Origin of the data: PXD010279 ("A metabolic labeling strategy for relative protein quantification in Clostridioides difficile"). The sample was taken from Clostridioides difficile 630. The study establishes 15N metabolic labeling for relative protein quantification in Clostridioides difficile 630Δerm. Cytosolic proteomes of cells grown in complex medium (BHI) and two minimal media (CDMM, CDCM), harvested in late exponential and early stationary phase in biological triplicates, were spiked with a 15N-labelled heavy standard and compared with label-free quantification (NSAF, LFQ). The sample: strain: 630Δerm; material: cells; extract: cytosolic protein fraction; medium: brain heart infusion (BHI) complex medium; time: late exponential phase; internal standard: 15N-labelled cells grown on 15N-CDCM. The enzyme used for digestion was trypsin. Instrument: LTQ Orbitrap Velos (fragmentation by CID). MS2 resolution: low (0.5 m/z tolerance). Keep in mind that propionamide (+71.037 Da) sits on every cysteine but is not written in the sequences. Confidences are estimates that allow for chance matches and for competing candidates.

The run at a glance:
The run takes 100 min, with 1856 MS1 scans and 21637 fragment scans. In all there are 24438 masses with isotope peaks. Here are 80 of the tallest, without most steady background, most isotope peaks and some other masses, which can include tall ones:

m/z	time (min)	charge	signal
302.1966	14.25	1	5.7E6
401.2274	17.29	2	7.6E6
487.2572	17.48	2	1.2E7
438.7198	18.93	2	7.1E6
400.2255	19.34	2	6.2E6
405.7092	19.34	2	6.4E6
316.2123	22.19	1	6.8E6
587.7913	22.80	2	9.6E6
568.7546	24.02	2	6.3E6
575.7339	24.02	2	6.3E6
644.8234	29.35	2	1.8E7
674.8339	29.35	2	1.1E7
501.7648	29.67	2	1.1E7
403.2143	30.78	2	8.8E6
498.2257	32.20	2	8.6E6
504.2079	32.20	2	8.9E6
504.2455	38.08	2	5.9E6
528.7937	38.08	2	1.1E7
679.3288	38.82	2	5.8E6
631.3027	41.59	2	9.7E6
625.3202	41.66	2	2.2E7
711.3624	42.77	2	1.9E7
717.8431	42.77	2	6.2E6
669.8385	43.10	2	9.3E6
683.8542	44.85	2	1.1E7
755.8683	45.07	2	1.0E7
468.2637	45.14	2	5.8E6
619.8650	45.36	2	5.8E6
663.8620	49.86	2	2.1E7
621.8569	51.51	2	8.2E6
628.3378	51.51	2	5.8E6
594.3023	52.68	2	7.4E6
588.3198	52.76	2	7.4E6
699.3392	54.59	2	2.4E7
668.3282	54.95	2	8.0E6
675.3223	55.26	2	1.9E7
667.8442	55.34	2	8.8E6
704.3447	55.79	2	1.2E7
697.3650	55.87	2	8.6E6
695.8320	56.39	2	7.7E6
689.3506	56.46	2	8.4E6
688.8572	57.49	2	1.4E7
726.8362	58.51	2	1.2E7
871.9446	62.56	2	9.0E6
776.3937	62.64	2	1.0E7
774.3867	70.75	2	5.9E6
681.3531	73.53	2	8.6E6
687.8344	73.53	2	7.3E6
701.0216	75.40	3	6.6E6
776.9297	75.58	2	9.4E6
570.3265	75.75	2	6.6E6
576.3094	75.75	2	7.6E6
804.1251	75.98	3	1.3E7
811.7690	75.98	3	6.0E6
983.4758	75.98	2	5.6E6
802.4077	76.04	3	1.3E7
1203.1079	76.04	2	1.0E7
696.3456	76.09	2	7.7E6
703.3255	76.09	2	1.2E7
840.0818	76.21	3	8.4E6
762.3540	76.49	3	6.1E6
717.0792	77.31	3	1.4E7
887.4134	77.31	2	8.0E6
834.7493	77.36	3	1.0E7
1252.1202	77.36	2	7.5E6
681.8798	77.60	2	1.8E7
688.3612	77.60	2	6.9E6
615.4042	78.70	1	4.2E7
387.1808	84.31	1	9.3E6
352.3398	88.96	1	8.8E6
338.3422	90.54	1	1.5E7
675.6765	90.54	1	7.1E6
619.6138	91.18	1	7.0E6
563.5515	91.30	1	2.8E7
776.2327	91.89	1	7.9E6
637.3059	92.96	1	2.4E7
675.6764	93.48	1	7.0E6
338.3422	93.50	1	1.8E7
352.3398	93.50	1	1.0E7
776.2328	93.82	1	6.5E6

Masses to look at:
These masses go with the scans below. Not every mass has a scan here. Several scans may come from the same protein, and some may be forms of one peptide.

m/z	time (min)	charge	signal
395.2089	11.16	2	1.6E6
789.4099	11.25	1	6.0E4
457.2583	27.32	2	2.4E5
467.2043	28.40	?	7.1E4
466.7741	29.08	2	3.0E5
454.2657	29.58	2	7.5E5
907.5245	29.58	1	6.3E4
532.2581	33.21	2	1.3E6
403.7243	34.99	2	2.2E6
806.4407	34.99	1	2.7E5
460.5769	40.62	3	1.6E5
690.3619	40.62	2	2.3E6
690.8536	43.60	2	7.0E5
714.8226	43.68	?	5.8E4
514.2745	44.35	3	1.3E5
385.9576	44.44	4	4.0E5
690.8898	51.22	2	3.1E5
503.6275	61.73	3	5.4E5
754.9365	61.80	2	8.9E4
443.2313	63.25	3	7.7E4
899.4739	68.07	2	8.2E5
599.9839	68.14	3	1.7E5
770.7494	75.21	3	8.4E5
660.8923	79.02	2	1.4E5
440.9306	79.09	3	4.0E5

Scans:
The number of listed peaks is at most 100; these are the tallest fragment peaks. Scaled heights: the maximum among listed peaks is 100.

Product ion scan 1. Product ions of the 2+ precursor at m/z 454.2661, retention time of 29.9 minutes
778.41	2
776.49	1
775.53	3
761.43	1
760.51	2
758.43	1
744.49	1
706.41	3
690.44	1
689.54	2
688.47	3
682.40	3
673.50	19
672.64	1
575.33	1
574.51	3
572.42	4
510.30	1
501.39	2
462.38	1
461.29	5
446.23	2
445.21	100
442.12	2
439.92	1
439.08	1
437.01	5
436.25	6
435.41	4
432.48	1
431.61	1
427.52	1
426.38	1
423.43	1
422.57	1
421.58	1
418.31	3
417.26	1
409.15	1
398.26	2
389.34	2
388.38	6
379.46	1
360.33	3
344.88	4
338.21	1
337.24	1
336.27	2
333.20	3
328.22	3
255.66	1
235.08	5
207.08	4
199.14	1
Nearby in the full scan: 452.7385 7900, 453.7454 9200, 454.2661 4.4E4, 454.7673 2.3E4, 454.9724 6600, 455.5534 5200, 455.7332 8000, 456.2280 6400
Top hit: YATAVAIAK (prob. 99%)
From: Cell wall binding protein cwp2 (cwp2, Q183M5)
Peak assignments:
m/z 445.21: prec-H2O 2+
m/z 673.50: y7
m/z 235.08: b2
m/z 207.08: a2
m/z 572.42: y6
m/z 336.27: b3

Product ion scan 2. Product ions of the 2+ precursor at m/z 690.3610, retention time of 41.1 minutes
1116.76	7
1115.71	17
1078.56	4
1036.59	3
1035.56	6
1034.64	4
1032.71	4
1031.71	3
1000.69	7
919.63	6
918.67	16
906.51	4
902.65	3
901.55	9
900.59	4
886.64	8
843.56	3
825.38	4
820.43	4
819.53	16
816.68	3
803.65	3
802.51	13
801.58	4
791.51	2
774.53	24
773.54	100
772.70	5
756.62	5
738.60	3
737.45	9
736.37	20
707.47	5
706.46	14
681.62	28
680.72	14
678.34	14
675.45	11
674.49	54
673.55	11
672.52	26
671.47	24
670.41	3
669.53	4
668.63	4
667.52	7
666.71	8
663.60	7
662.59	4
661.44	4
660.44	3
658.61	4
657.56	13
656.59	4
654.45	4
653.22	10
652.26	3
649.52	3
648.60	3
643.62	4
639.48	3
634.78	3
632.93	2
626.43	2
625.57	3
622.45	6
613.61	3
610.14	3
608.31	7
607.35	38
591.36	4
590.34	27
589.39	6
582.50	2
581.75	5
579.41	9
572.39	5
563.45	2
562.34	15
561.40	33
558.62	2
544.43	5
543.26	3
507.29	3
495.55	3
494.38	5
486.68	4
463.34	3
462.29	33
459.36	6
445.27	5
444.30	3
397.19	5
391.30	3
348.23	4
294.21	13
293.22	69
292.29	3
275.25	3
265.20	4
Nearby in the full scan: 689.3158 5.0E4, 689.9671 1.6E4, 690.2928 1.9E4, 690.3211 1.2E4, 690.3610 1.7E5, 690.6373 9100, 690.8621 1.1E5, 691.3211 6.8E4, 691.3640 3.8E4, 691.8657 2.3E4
Top hit: YTDNIVIVNSNK (prob. 99%)
From: Cell wall binding protein cwp2 (cwp2, Q183M5)
Peak assignments:
m/z 773.54: y7
m/z 674.49: y6
m/z 607.35: b5
m/z 561.40: y5
m/z 462.29: y4
m/z 681.62: prec-H2O 2+
m/z 590.34: b5-NH3
m/z 774.53: y7 isotope
m/z 1115.71: y10
m/z 918.67: b8
m/z 819.53: b7
m/z 562.34: y5 isotope
m/z 706.46: b6
m/z 802.51: b7-NH3
m/z 675.45: y6 isotope
m/z 901.55: b8-NH3
m/z 579.41: a5
m/z 886.64: y8
m/z 1116.76: y10 isotope
m/z 608.31: b5 isotope
m/z 1000.69: y9
m/z 919.63: b8 isotope
m/z 589.39: b5-H2O
m/z 445.27: y4-NH3
m/z 707.47: b6 isotope
m/z 900.59: b8-H2O
m/z 265.20: b2
m/z 348.23: y3
m/z 591.36: b5-NH3 isotope
m/z 1032.71: b9
m/z 801.58: b7-H2O
m/z 820.43: b7 isotope
m/z 444.30: y4-H2O
m/z 902.65: b8-NH3 isotope
m/z 463.34: y4 isotope
m/z 803.65: b7-NH3 isotope

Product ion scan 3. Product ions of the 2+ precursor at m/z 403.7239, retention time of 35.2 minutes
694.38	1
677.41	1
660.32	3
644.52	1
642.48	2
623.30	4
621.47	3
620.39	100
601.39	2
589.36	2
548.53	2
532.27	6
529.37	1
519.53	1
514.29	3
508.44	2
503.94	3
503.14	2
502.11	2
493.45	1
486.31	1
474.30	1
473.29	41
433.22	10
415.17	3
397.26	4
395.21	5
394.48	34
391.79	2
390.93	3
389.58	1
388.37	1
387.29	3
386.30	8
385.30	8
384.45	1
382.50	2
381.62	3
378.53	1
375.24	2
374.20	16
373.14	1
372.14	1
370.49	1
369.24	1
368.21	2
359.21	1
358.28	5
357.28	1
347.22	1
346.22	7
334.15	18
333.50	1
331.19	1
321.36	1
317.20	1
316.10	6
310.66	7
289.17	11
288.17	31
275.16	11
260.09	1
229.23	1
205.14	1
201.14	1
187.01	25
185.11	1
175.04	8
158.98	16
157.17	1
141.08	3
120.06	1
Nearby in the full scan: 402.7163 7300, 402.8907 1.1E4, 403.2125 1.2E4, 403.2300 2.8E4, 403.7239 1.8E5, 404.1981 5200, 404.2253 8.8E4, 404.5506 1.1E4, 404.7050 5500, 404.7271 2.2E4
Top hit: DAFVVGAK (prob. 99%)
From: Cell wall binding protein cwp2 (cwp2, Q183M5)
Peak assignments:
m/z 620.39: y6
m/z 473.29: y5
m/z 394.48: prec-H2O 2+
m/z 187.01: b2
m/z 334.15: b3
m/z 374.20: y4
m/z 158.98: a2
m/z 275.16: y3
m/z 433.22: b4
m/z 310.66: y6 2+
m/z 346.22: y7 2+
m/z 316.10: b3-H2O
m/z 532.27: b5
m/z 514.29: b5-H2O
m/z 660.32: b7
m/z 415.17: b4-H2O
m/z 621.47: y6 isotope
m/z 375.24: y4 isotope
m/z 474.30: y5 isotope

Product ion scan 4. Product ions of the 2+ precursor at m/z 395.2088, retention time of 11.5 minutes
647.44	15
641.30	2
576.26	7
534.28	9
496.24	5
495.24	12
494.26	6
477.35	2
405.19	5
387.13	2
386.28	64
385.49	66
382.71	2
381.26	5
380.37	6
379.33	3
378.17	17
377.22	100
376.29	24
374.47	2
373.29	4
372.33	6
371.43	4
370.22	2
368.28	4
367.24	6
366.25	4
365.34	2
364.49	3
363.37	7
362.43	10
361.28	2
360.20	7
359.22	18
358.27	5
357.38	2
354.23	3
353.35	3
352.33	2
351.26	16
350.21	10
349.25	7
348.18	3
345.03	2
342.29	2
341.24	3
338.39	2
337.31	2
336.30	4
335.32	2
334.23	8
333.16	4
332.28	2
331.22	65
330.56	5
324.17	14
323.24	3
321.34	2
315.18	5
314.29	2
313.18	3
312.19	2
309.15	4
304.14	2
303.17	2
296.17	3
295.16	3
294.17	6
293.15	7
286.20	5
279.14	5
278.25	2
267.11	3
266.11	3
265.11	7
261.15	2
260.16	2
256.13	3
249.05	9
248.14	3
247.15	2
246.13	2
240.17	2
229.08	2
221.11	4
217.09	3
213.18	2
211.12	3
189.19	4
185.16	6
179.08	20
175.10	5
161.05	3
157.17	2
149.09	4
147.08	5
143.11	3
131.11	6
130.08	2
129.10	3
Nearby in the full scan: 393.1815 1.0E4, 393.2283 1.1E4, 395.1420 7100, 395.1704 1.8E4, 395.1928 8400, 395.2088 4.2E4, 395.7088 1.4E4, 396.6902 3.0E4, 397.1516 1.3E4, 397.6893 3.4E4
Top hit: AALEGNSK (prob. 98%)
From: Cell wall binding protein cwp2 (cwp2, Q183M5)
Peak assignments:
m/z 331.22: y3-NH3
m/z 647.44: y6
m/z 324.17: y6 2+
m/z 534.28: y5
m/z 367.24: b4-H2O
m/z 348.18: y3
m/z 143.11: b2

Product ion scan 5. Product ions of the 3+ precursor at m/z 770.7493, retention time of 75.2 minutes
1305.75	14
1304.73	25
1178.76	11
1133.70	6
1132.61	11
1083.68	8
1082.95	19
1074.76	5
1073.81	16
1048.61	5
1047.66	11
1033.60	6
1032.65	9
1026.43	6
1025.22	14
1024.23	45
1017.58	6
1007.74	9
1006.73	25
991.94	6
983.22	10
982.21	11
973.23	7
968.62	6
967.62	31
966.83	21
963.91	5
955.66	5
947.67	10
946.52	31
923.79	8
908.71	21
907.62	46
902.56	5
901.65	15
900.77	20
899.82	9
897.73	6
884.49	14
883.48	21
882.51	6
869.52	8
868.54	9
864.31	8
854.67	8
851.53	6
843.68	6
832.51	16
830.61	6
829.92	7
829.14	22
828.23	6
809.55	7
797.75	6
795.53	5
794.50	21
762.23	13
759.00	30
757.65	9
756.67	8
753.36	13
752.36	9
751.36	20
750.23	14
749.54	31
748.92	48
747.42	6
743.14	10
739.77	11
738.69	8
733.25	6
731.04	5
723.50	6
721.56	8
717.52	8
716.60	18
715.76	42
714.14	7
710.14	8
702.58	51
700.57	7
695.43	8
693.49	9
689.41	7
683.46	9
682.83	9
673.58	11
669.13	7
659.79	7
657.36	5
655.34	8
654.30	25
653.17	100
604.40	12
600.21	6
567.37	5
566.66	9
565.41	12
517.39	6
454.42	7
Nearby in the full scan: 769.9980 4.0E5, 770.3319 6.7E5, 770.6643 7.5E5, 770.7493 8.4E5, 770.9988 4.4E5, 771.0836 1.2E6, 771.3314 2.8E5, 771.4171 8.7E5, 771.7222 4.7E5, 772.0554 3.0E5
Top hit: AAELKAPIIVN[Deamidated]GWNDLSADAIK (prob. 95%)
From: Cell wall binding protein cwp2 (cwp2, Q183M5)
Peak assignments:
m/z 653.17: y12 2+
m/z 702.58: y13 2+
m/z 907.62: b9
m/z 946.52: y9
m/z 759.00: y14 2+
m/z 1006.73: b10
m/z 1304.73: y12
m/z 794.50: b8
m/z 908.71: b9 isotope
m/z 1082.95: b21 2+
m/z 832.51: y8
m/z 1073.81: b21-H2O 2+
m/z 1305.75: y12 isotope
m/z 604.40: y6
m/z 1178.76: b12
m/z 1132.61: y10
m/z 947.67: y9 isotope
m/z 1007.74: b10 isotope
m/z 899.82: y17 2+
m/z 864.31: y16 2+
m/z 517.39: y5
m/z 1133.70: y10 isotope
m/z 795.53: b8 isotope

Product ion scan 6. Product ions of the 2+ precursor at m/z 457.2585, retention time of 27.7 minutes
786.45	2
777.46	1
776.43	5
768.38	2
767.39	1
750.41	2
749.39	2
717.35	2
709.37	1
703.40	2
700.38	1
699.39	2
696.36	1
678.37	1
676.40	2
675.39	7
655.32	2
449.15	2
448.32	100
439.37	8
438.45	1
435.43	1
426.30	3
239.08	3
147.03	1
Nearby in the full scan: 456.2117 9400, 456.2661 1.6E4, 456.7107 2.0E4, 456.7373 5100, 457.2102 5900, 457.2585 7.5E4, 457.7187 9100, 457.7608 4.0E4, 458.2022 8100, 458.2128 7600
Top hit: HTTSVAVAK (prob. 99%)
From: Cell wall binding protein cwp2 (cwp2, Q183M5)
Peak assignments:
m/z 448.32: prec-H2O 2+
m/z 675.39: y7
m/z 776.43: y8
m/z 239.08: b2
m/z 749.39: b8-H2O
m/z 676.40: y7 isotope
m/z 777.46: y8 isotope
m/z 696.36: b7
m/z 767.39: b8
m/z 678.37: b7-H2O

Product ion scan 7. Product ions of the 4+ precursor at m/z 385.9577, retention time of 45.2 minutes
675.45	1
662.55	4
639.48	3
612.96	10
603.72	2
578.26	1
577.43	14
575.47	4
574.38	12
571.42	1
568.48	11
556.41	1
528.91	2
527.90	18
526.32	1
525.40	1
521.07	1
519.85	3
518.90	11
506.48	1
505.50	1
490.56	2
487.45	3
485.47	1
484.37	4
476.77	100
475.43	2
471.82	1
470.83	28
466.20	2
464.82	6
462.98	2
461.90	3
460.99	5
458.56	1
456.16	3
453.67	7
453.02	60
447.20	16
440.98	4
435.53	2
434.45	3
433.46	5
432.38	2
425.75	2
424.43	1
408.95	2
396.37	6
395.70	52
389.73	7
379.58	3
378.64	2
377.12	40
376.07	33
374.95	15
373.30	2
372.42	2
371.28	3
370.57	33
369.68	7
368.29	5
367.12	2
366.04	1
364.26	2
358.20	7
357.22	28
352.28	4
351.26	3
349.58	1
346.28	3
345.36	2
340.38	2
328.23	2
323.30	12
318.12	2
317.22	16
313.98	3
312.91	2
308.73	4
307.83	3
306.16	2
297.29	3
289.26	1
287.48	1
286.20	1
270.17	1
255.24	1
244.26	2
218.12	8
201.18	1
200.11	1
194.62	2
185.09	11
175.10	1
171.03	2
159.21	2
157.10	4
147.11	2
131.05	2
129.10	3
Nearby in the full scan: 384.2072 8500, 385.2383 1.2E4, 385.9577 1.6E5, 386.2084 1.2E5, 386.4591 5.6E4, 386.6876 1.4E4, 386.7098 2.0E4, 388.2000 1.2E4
Top hit: LAGDDRHTTSVAVAK (prob. 99%)
From: Cell wall binding protein cwp2 (cwp2, Q183M5)
Peak assignments:
m/z 476.77: y14 3+
m/z 453.02: y13 3+
m/z 395.70: y11 3+
m/z 357.22: b4
m/z 527.90: b10 2+
m/z 317.22: y3
m/z 577.43: b11 2+
m/z 574.38: y6
m/z 323.30: b9 3+
m/z 568.48: b11-H2O 2+
m/z 518.90: b10-H2O 2+
m/z 185.09: b2
m/z 612.96: b12 2+
m/z 218.12: y2
m/z 358.20: b4 isotope
m/z 157.10: a2
m/z 575.47: y6 isotope
m/z 129.10: y1-H2O
m/z 147.11: y1

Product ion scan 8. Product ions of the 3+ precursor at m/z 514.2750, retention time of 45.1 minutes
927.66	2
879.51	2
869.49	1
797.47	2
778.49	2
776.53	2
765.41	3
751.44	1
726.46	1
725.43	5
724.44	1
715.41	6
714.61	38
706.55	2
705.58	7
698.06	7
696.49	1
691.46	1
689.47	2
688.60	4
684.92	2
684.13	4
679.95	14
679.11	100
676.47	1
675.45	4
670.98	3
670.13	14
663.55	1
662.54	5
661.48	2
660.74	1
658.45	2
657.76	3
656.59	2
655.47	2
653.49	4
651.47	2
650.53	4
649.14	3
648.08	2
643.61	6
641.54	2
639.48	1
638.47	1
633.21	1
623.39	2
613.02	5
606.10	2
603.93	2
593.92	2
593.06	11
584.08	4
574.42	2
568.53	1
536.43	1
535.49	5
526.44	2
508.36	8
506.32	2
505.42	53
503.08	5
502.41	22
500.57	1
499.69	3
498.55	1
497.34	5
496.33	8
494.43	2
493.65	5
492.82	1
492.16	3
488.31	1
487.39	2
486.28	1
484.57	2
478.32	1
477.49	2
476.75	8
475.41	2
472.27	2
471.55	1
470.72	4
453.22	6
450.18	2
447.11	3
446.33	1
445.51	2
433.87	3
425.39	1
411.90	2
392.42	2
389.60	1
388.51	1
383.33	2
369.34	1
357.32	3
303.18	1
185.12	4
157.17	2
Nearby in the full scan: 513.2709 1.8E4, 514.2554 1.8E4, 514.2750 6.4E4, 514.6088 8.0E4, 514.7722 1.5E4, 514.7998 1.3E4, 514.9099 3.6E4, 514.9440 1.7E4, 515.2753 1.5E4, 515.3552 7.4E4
The same neutral mass as scan 7, in a different charge state and at about the same time. The peaks in common include that scan's b2, b12 2+, y6 and y14 3+.
Top hit: LAGDDRHTTSVAVAK (prob. 99%)
From: Cell wall binding protein cwp2 (cwp2, Q183M5)
Peak assignments:
m/z 679.11: y13 2+
m/z 714.61: y14 2+
m/z 670.13: y13-H2O 2+
m/z 593.06: y11 2+
m/z 508.36: prec-H2O 3+
m/z 476.75: y14 3+
m/z 698.06: b14 2+
m/z 613.02: b12 2+
m/z 535.49: y10 2+
m/z 662.54: b13 2+
m/z 185.12: b2
m/z 650.53: y12 2+
m/z 675.45: y7
m/z 765.41: b7
m/z 574.42: y6
m/z 383.33: b7 2+
m/z 157.17: a2
m/z 487.39: y5
m/z 676.47: y7 isotope

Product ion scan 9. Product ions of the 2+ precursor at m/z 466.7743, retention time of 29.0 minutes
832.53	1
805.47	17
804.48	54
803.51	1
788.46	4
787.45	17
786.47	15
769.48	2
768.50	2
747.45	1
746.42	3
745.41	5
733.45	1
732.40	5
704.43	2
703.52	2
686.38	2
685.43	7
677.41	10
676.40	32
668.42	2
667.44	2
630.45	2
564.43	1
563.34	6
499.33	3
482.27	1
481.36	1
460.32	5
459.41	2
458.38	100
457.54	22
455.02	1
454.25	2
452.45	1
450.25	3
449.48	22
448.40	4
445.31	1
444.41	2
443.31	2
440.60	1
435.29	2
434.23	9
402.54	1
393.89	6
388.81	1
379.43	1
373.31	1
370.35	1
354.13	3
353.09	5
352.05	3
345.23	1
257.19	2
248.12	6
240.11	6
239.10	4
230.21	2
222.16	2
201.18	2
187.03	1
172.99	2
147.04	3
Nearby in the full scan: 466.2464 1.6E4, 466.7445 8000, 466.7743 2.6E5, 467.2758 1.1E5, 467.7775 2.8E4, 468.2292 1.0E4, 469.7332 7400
Top hit: KQLESVTK (prob. 99%)
From: Cell wall binding protein cwp2 (cwp2, Q183M5)
Peak assignments:
m/z 804.48: y7
m/z 676.40: y6
m/z 457.54: prec-H2O 2+
m/z 805.47: y7 isotope
m/z 787.45: y7-NH3
m/z 786.47: b7
m/z 677.41: y6 isotope
m/z 434.23: y4
m/z 685.43: b6
m/z 563.34: y5
m/z 240.11: b2-NH3
m/z 248.12: y2
m/z 239.10: b2-H2O
m/z 788.46: y7-NH3 isotope
m/z 499.33: b4
m/z 147.04: y1
m/z 435.29: y4 isotope
m/z 686.38: b6 isotope
m/z 564.43: y5 isotope

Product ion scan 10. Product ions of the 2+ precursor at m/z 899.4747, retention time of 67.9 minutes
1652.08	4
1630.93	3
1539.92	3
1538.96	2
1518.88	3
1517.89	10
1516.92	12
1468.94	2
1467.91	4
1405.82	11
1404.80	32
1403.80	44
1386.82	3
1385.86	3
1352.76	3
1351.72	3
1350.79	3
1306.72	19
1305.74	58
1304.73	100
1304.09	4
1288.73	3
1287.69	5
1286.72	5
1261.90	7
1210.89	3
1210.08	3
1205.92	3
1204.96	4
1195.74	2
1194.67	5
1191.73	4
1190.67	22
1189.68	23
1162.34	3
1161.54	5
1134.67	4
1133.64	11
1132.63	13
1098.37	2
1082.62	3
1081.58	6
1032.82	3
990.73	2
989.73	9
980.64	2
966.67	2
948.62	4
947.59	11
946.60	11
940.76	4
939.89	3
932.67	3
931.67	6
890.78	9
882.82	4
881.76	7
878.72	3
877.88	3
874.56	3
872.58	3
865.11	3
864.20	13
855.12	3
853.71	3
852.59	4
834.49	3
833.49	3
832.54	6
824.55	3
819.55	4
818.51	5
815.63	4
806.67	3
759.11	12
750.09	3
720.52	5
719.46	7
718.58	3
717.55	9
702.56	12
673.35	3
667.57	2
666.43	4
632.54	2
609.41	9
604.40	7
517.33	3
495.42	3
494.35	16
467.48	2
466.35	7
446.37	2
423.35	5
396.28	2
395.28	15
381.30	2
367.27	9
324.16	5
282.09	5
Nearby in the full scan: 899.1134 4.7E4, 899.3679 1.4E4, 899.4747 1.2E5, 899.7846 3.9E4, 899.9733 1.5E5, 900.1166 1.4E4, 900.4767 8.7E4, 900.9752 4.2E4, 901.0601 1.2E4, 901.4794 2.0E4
Against scan 5, the neutral mass is about 512.29 Da lighter. Recurring here: scan 5's y6, y8, y9, y10, y12, y13 2+, y14 2+ and y16 2+. Moved by the same mass: that scan's b9 to 395.28 (b4 here), b10 to 494.35 (b5 here), b12 to 666.43 (b7 here).
Top hit: APIIVN[Deamidated]GWNDLSADAIK (prob. 99%)
From: Cell wall binding protein cwp2 (cwp2, Q183M5)
Peak assignments:
m/z 1304.73: y12
m/z 1305.74: y12 isotope
m/z 1403.80: y13
m/z 1404.80: y13 isotope
m/z 1189.68: y11
m/z 494.35: b5
m/z 395.28: b4
m/z 1132.63: y10
m/z 864.20: y16 2+
m/z 702.56: y13 2+
m/z 759.11: y14 2+
m/z 1516.92: y14
m/z 1133.64: y10 isotope
m/z 946.60: y9
m/z 1517.89: y14 isotope
m/z 609.41: b6
m/z 717.55: y7
m/z 367.27: a4
m/z 890.78: prec-H2O 2+
m/z 466.35: a5
m/z 604.40: y6
m/z 832.54: y8
m/z 1081.58: b10
m/z 1286.72: y12-H2O
m/z 1194.67: b11
m/z 666.43: b7
m/z 852.59: b8
m/z 1467.91: b14
m/z 1652.08: b16
m/z 833.49: y8 isotope
m/z 517.33: y5
m/z 1386.82: y13-NH3
m/z 1385.86: y13-H2O
m/z 1352.76: b13
m/z 1082.62: b10 isotope
m/z 718.58: y7 isotope
m/z 853.71: b8 isotope
m/z 824.55: a8
m/z 495.42: b5 isotope
m/z 1468.94: b14 isotope
m/z 446.37: y4
m/z 966.67: b9
m/z 1538.96: b15
m/z 667.57: b7 isotope
m/z 396.28: b4 isotope
m/z 1195.74: b11 isotope

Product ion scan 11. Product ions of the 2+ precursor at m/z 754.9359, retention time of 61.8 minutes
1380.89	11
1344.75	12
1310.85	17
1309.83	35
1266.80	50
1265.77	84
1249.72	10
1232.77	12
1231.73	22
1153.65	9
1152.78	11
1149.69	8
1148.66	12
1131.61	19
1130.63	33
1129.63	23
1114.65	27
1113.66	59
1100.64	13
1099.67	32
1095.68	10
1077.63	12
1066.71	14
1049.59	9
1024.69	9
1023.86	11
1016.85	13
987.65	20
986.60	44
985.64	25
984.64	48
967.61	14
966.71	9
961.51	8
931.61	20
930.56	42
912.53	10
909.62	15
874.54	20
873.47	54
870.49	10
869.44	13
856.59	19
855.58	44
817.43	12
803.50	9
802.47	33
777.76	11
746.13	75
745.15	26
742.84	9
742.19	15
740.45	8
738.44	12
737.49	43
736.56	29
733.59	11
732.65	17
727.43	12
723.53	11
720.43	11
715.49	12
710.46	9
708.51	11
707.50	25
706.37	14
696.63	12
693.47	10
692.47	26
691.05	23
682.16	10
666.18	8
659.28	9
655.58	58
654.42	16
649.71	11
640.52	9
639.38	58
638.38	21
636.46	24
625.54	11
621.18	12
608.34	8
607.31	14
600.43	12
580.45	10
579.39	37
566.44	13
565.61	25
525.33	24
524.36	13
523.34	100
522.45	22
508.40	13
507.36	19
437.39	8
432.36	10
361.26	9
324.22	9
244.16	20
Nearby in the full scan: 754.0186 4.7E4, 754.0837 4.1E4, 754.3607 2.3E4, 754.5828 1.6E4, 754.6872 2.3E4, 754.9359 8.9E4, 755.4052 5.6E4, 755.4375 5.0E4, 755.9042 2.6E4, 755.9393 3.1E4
Top hit: KAPILLASDNEIPK (prob. 99%)
From: Cell wall binding protein cwp2 (cwp2, Q183M5)
Peak assignments:
m/z 523.34: b5
m/z 1265.77: b12
m/z 746.13: prec-H2O 2+
m/z 655.58: y12 2+
m/z 873.47: y8
m/z 1266.80: b12 isotope
m/z 986.60: y9
m/z 1309.83: y12
m/z 802.47: y7
m/z 1099.67: y10
m/z 707.50: b7
m/z 636.46: b6
m/z 691.05: y13 2+
m/z 244.16: y2
m/z 874.54: y8 isotope
m/z 987.65: y9 isotope
m/z 1310.85: y12 isotope
m/z 909.62: b9
m/z 524.36: b5 isotope
m/z 1100.64: y10 isotope
m/z 600.43: y5
m/z 715.49: y6
m/z 1344.75: b13-H2O
m/z 1380.89: y13
m/z 1152.78: b11
m/z 708.51: b7 isotope
m/z 1153.65: b11 isotope
m/z 803.50: y7 isotope
m/z 437.39: y8 2+

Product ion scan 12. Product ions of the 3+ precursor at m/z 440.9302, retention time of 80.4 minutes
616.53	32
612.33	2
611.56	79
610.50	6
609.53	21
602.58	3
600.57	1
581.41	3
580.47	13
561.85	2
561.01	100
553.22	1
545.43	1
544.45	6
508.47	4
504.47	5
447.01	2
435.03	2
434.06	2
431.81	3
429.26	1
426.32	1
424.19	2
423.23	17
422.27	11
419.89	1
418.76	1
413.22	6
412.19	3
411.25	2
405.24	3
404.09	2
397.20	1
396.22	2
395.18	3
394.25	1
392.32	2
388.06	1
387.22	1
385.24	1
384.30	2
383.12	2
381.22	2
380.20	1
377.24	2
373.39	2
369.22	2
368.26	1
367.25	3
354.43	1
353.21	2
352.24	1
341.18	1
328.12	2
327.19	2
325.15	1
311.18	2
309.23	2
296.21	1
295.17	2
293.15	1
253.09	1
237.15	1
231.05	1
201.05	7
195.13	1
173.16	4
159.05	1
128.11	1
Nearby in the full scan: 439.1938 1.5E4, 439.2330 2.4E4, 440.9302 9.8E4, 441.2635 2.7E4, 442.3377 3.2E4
Top hit: VTLDYIKDIIK (prob. 99%)
From: Cell wall binding protein cwp2 (cwp2, Q183M5)
Peak assignments:
m/z 561.01: y9 2+
m/z 611.56: y10 2+
m/z 616.53: y5
m/z 201.05: b2
m/z 504.47: y8 2+
m/z 173.16: a2
m/z 411.25: b4-H2O

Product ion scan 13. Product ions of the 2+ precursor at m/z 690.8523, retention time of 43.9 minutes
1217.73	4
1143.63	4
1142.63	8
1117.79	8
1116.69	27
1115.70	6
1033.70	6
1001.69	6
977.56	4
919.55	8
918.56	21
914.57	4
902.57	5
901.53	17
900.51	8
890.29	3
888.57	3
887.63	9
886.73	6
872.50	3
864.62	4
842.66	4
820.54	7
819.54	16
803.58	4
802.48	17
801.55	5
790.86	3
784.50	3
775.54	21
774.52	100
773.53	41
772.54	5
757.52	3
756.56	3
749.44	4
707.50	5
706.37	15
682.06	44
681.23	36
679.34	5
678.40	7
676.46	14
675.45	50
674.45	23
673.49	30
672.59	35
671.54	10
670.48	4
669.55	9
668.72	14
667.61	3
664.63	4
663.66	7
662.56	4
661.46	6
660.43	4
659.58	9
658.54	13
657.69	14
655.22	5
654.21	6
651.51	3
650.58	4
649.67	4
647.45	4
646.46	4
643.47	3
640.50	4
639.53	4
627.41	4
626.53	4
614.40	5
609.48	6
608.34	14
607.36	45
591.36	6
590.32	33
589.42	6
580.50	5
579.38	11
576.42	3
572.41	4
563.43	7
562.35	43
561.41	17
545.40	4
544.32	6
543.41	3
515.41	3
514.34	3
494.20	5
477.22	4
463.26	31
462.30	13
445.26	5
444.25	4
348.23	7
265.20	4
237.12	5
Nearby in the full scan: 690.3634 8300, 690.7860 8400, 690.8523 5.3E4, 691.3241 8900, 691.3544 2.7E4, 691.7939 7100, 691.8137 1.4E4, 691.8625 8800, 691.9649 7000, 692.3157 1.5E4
Compared with scan 2, this peptide measures about 0.98 Da heavier. Recurring here: that scan's b2, b5, b6, b7, b8 and y3.
Top hit: YTDNIVIVN[Deamidated]SNK (prob. 95%)
From: Cell wall binding protein cwp2 (cwp2, Q183M5)
Peak assignments:
m/z 774.52: y7
m/z 675.45: y6
m/z 607.36: b5
m/z 682.06: prec-H2O 2+
m/z 562.35: y5
m/z 590.32: b5-NH3
m/z 463.26: y4
m/z 1116.69: y10
m/z 918.56: b8
m/z 775.54: y7 isotope
m/z 901.53: b8-NH3
m/z 802.48: b7-NH3
m/z 819.54: b7
m/z 706.37: b6
m/z 676.46: y6 isotope
m/z 608.34: b5 isotope
m/z 579.38: a5
m/z 887.63: y8
m/z 1117.79: y10 isotope
m/z 919.55: b8 isotope
m/z 900.51: b8-H2O
m/z 678.40: a6
m/z 563.43: y5 isotope
m/z 820.54: b7 isotope
m/z 348.23: y3
m/z 544.32: y5-H2O
m/z 589.42: b5-H2O
m/z 591.36: b5-NH3 isotope
m/z 1001.69: y9
m/z 1033.70: b9
m/z 445.26: y4-H2O
m/z 902.57: b8-NH3 isotope
m/z 801.55: b7-H2O
m/z 494.20: b4
m/z 707.50: b6 isotope
m/z 237.12: a2
m/z 803.58: b7-NH3 isotope
m/z 265.20: b2
m/z 477.22: b4-NH3
m/z 756.56: y7-H2O
m/z 888.57: y8 isotope

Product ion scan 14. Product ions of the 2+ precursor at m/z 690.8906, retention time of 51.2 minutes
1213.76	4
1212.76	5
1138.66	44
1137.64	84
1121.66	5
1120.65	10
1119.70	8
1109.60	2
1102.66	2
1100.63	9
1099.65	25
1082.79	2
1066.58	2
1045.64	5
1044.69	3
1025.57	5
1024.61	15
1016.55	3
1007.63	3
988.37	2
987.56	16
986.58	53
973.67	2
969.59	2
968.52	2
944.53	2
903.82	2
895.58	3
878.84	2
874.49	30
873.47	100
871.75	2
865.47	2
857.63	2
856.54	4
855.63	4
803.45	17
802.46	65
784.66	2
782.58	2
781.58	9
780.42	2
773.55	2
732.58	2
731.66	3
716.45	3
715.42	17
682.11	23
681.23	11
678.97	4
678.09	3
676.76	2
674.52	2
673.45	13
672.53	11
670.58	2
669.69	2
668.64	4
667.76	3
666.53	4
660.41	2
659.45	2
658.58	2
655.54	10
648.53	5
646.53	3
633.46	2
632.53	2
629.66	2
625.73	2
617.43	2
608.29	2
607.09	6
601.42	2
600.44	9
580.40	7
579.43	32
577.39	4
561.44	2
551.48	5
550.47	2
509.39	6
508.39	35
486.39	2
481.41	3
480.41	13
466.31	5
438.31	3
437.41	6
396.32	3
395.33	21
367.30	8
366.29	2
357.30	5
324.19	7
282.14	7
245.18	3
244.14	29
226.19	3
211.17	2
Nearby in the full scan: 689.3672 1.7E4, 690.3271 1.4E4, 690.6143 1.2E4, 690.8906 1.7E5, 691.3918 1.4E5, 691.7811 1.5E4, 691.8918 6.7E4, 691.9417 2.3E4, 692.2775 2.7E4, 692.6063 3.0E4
Against scan 11, the neutral mass is about 128.09 Da lighter. Recurring here: scan 11's y2, y5, y6, y7, y8, y9, y10 and y12 2+. Shifted by that mass: that scan's b5 to 395.33 (b4 here), b6 to 508.39 (b5 here), b7 to 579.43 (b6 here), b9 to 781.58 (b8 here), b11 to 1024.61 (b10 here).
Top hit: APILLASDNEIPK (prob. 99%)
From: Cell wall binding protein cwp2 (cwp2, Q183M5)
Peak assignments:
m/z 873.47: y8
m/z 1137.64: b11
m/z 802.46: y7
m/z 986.58: y9
m/z 1138.66: b11 isotope
m/z 508.39: b5
m/z 579.43: b6
m/z 874.49: y8 isotope
m/z 244.14: y2
m/z 1099.65: y10
m/z 682.11: prec-H2O 2+
m/z 395.33: b4
m/z 715.42: y6
m/z 803.45: y7 isotope
m/z 987.56: y9 isotope
m/z 1024.61: b10
m/z 480.41: a5
m/z 1120.65: b11-NH3
m/z 655.54: y12 2+
m/z 1100.63: y10 isotope
m/z 600.44: y5
m/z 781.58: b8
m/z 367.30: a4
m/z 1119.70: b11-H2O
m/z 580.40: b6 isotope
m/z 282.14: b3
m/z 509.39: b5 isotope
m/z 1025.57: b10 isotope
m/z 1212.76: y11
m/z 357.30: y3
m/z 648.53: b7-H2O
m/z 551.48: a6
m/z 1121.66: b11-NH3 isotope
m/z 666.53: b7
m/z 1213.76: y11 isotope
m/z 226.19: y2-H2O
m/z 716.45: y6 isotope
m/z 1007.63: b10-NH3
m/z 396.32: b4 isotope
m/z 895.58: b9
m/z 969.59: y9-NH3
m/z 782.58: b8 isotope
m/z 561.44: b6-H2O
m/z 601.42: y5 isotope
m/z 968.52: y9-H2O
m/z 486.39: y4

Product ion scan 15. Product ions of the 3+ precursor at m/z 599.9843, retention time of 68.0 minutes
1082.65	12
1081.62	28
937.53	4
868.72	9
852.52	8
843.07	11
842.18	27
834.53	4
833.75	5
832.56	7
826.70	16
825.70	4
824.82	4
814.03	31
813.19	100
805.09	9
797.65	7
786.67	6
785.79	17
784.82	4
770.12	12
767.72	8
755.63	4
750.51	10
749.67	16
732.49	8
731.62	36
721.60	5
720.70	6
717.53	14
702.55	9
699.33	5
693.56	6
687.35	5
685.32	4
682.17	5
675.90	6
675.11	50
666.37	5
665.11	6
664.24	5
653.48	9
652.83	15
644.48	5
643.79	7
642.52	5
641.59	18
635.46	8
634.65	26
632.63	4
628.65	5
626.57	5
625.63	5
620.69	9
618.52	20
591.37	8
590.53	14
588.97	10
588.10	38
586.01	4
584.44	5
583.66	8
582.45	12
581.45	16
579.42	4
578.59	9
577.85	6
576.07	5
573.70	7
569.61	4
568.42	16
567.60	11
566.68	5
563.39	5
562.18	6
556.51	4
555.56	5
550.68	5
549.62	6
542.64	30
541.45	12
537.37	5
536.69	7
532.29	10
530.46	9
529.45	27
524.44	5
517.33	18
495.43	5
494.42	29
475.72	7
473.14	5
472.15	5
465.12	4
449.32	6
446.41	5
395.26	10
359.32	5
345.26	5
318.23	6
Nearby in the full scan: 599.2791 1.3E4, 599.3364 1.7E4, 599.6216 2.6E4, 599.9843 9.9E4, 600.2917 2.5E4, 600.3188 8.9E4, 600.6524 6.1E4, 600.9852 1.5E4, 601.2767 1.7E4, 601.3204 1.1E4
The same neutral mass as scan 10, in a different charge state and at about the same time. The peaks in common include scan 10's b7, b8, b10, y4, y5, y7, y8 and y13 2+.
Top hit: APIIVN[Deamidated]GWNDLSADAIK (prob. 95%)
From: Cell wall binding protein cwp2 (cwp2, Q183M5)
Peak assignments:
m/z 494.42: b5
m/z 1081.62: b10
m/z 517.33: y5
m/z 641.59: b12 2+
m/z 826.70: b16 2+
m/z 581.45: a6
m/z 652.83: y12 2+
m/z 717.53: y7
m/z 770.12: b15 2+
m/z 1082.65: b10 isotope
m/z 541.45: b10 2+
m/z 532.29: b10-H2O 2+
m/z 395.26: b4
m/z 702.55: y13 2+
m/z 852.52: b8
m/z 832.56: y8
m/z 446.41: y4
m/z 495.43: b5 isotope
m/z 666.37: b7

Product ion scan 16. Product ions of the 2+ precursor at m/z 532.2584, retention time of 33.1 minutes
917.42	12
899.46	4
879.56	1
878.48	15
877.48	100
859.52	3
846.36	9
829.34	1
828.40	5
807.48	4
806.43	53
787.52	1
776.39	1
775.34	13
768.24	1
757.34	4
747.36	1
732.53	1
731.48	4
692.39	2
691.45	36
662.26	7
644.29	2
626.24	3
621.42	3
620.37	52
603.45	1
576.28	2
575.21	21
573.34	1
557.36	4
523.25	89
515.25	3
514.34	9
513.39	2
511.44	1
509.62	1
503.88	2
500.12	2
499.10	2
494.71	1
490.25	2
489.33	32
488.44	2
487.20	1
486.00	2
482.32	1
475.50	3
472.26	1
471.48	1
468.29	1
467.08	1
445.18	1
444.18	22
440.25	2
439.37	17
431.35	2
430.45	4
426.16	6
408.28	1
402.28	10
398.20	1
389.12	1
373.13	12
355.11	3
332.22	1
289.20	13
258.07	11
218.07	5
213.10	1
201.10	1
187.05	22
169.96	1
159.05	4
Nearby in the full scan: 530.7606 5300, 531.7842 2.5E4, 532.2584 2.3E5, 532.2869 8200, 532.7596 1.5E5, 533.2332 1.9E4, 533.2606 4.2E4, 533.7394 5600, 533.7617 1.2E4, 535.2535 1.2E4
Top hit: GEADAMSIAAK (prob. 99%)
From: Cell wall binding protein cwp2 (cwp2, Q183M5)
Peak assignments:
m/z 877.48: y9
m/z 523.25: prec-H2O 2+
m/z 806.43: y8
m/z 620.37: y6
m/z 691.45: y7
m/z 489.33: y5
m/z 187.05: b2
m/z 444.18: b5
m/z 575.21: b6
m/z 439.37: y9 2+
m/z 878.48: y9 isotope
m/z 289.20: y3
m/z 775.34: b8
m/z 373.13: b4
m/z 917.42: b10
m/z 258.07: b3
m/z 402.28: y4
m/z 846.36: b9
m/z 662.26: b7
m/z 426.16: b5-H2O
m/z 218.07: y2
m/z 828.40: b9-H2O
m/z 757.34: b8-H2O
m/z 557.36: b6-H2O
m/z 159.05: a2
m/z 899.46: b10-H2O
m/z 807.48: y8 isotope
m/z 355.11: b4-H2O
m/z 621.42: y6 isotope
m/z 859.52: y9-H2O
m/z 503.88: y10 2+
m/z 692.39: y7 isotope
m/z 490.25: y5 isotope
m/z 576.28: b6 isotope
m/z 445.18: b5 isotope
m/z 829.34: b9-H2O isotope
m/z 776.39: b8 isotope

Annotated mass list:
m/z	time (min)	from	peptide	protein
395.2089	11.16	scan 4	AALEGNSK	cwp2
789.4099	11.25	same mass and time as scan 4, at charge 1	AALEGNSK	cwp2
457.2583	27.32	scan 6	HTTSVAVAK	cwp2
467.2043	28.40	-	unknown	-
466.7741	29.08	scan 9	KQLESVTK	cwp2
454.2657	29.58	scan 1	YATAVAIAK	cwp2
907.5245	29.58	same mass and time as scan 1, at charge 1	YATAVAIAK	cwp2
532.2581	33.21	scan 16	GEADAMSIAAK	cwp2
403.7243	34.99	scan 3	DAFVVGAK	cwp2
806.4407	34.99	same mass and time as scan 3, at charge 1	DAFVVGAK	cwp2
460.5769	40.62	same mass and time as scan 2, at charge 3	YTDNIVIVNSNK	cwp2
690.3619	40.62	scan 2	YTDNIVIVNSNK	cwp2
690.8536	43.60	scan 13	YTDNIVIVN[Deamidated]SNK	cwp2
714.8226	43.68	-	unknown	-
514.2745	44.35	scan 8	LAGDDRHTTSVAVAK	cwp2
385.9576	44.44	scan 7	LAGDDRHTTSVAVAK	cwp2
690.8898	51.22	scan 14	APILLASDNEIPK	cwp2
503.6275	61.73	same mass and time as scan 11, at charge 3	KAPILLASDNEIPK	cwp2
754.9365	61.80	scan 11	KAPILLASDNEIPK	cwp2
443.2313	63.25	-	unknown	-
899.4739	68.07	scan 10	APIIVN[Deamidated]GWNDLSADAIK	cwp2
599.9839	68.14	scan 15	APIIVN[Deamidated]GWNDLSADAIK	cwp2
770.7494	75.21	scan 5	AAELKAPIIVN[Deamidated]GWNDLSADAIK	cwp2
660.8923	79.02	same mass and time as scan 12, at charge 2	VTLDYIKDIIK	cwp2
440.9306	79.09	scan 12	VTLDYIKDIIK	cwp2

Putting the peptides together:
- Scans 1, 2, 3, 4, 5, 6, 7, 8, 9, 10, 11, 12, 13, 14, 15 and 16: 13 peptides of Cell wall binding protein cwp2 (cwp2, Q183M5). These scans cover residues 315-322, 332-340, 344-355, 370-394, 416-423, 428-442 and 449-489 of its 623 residues.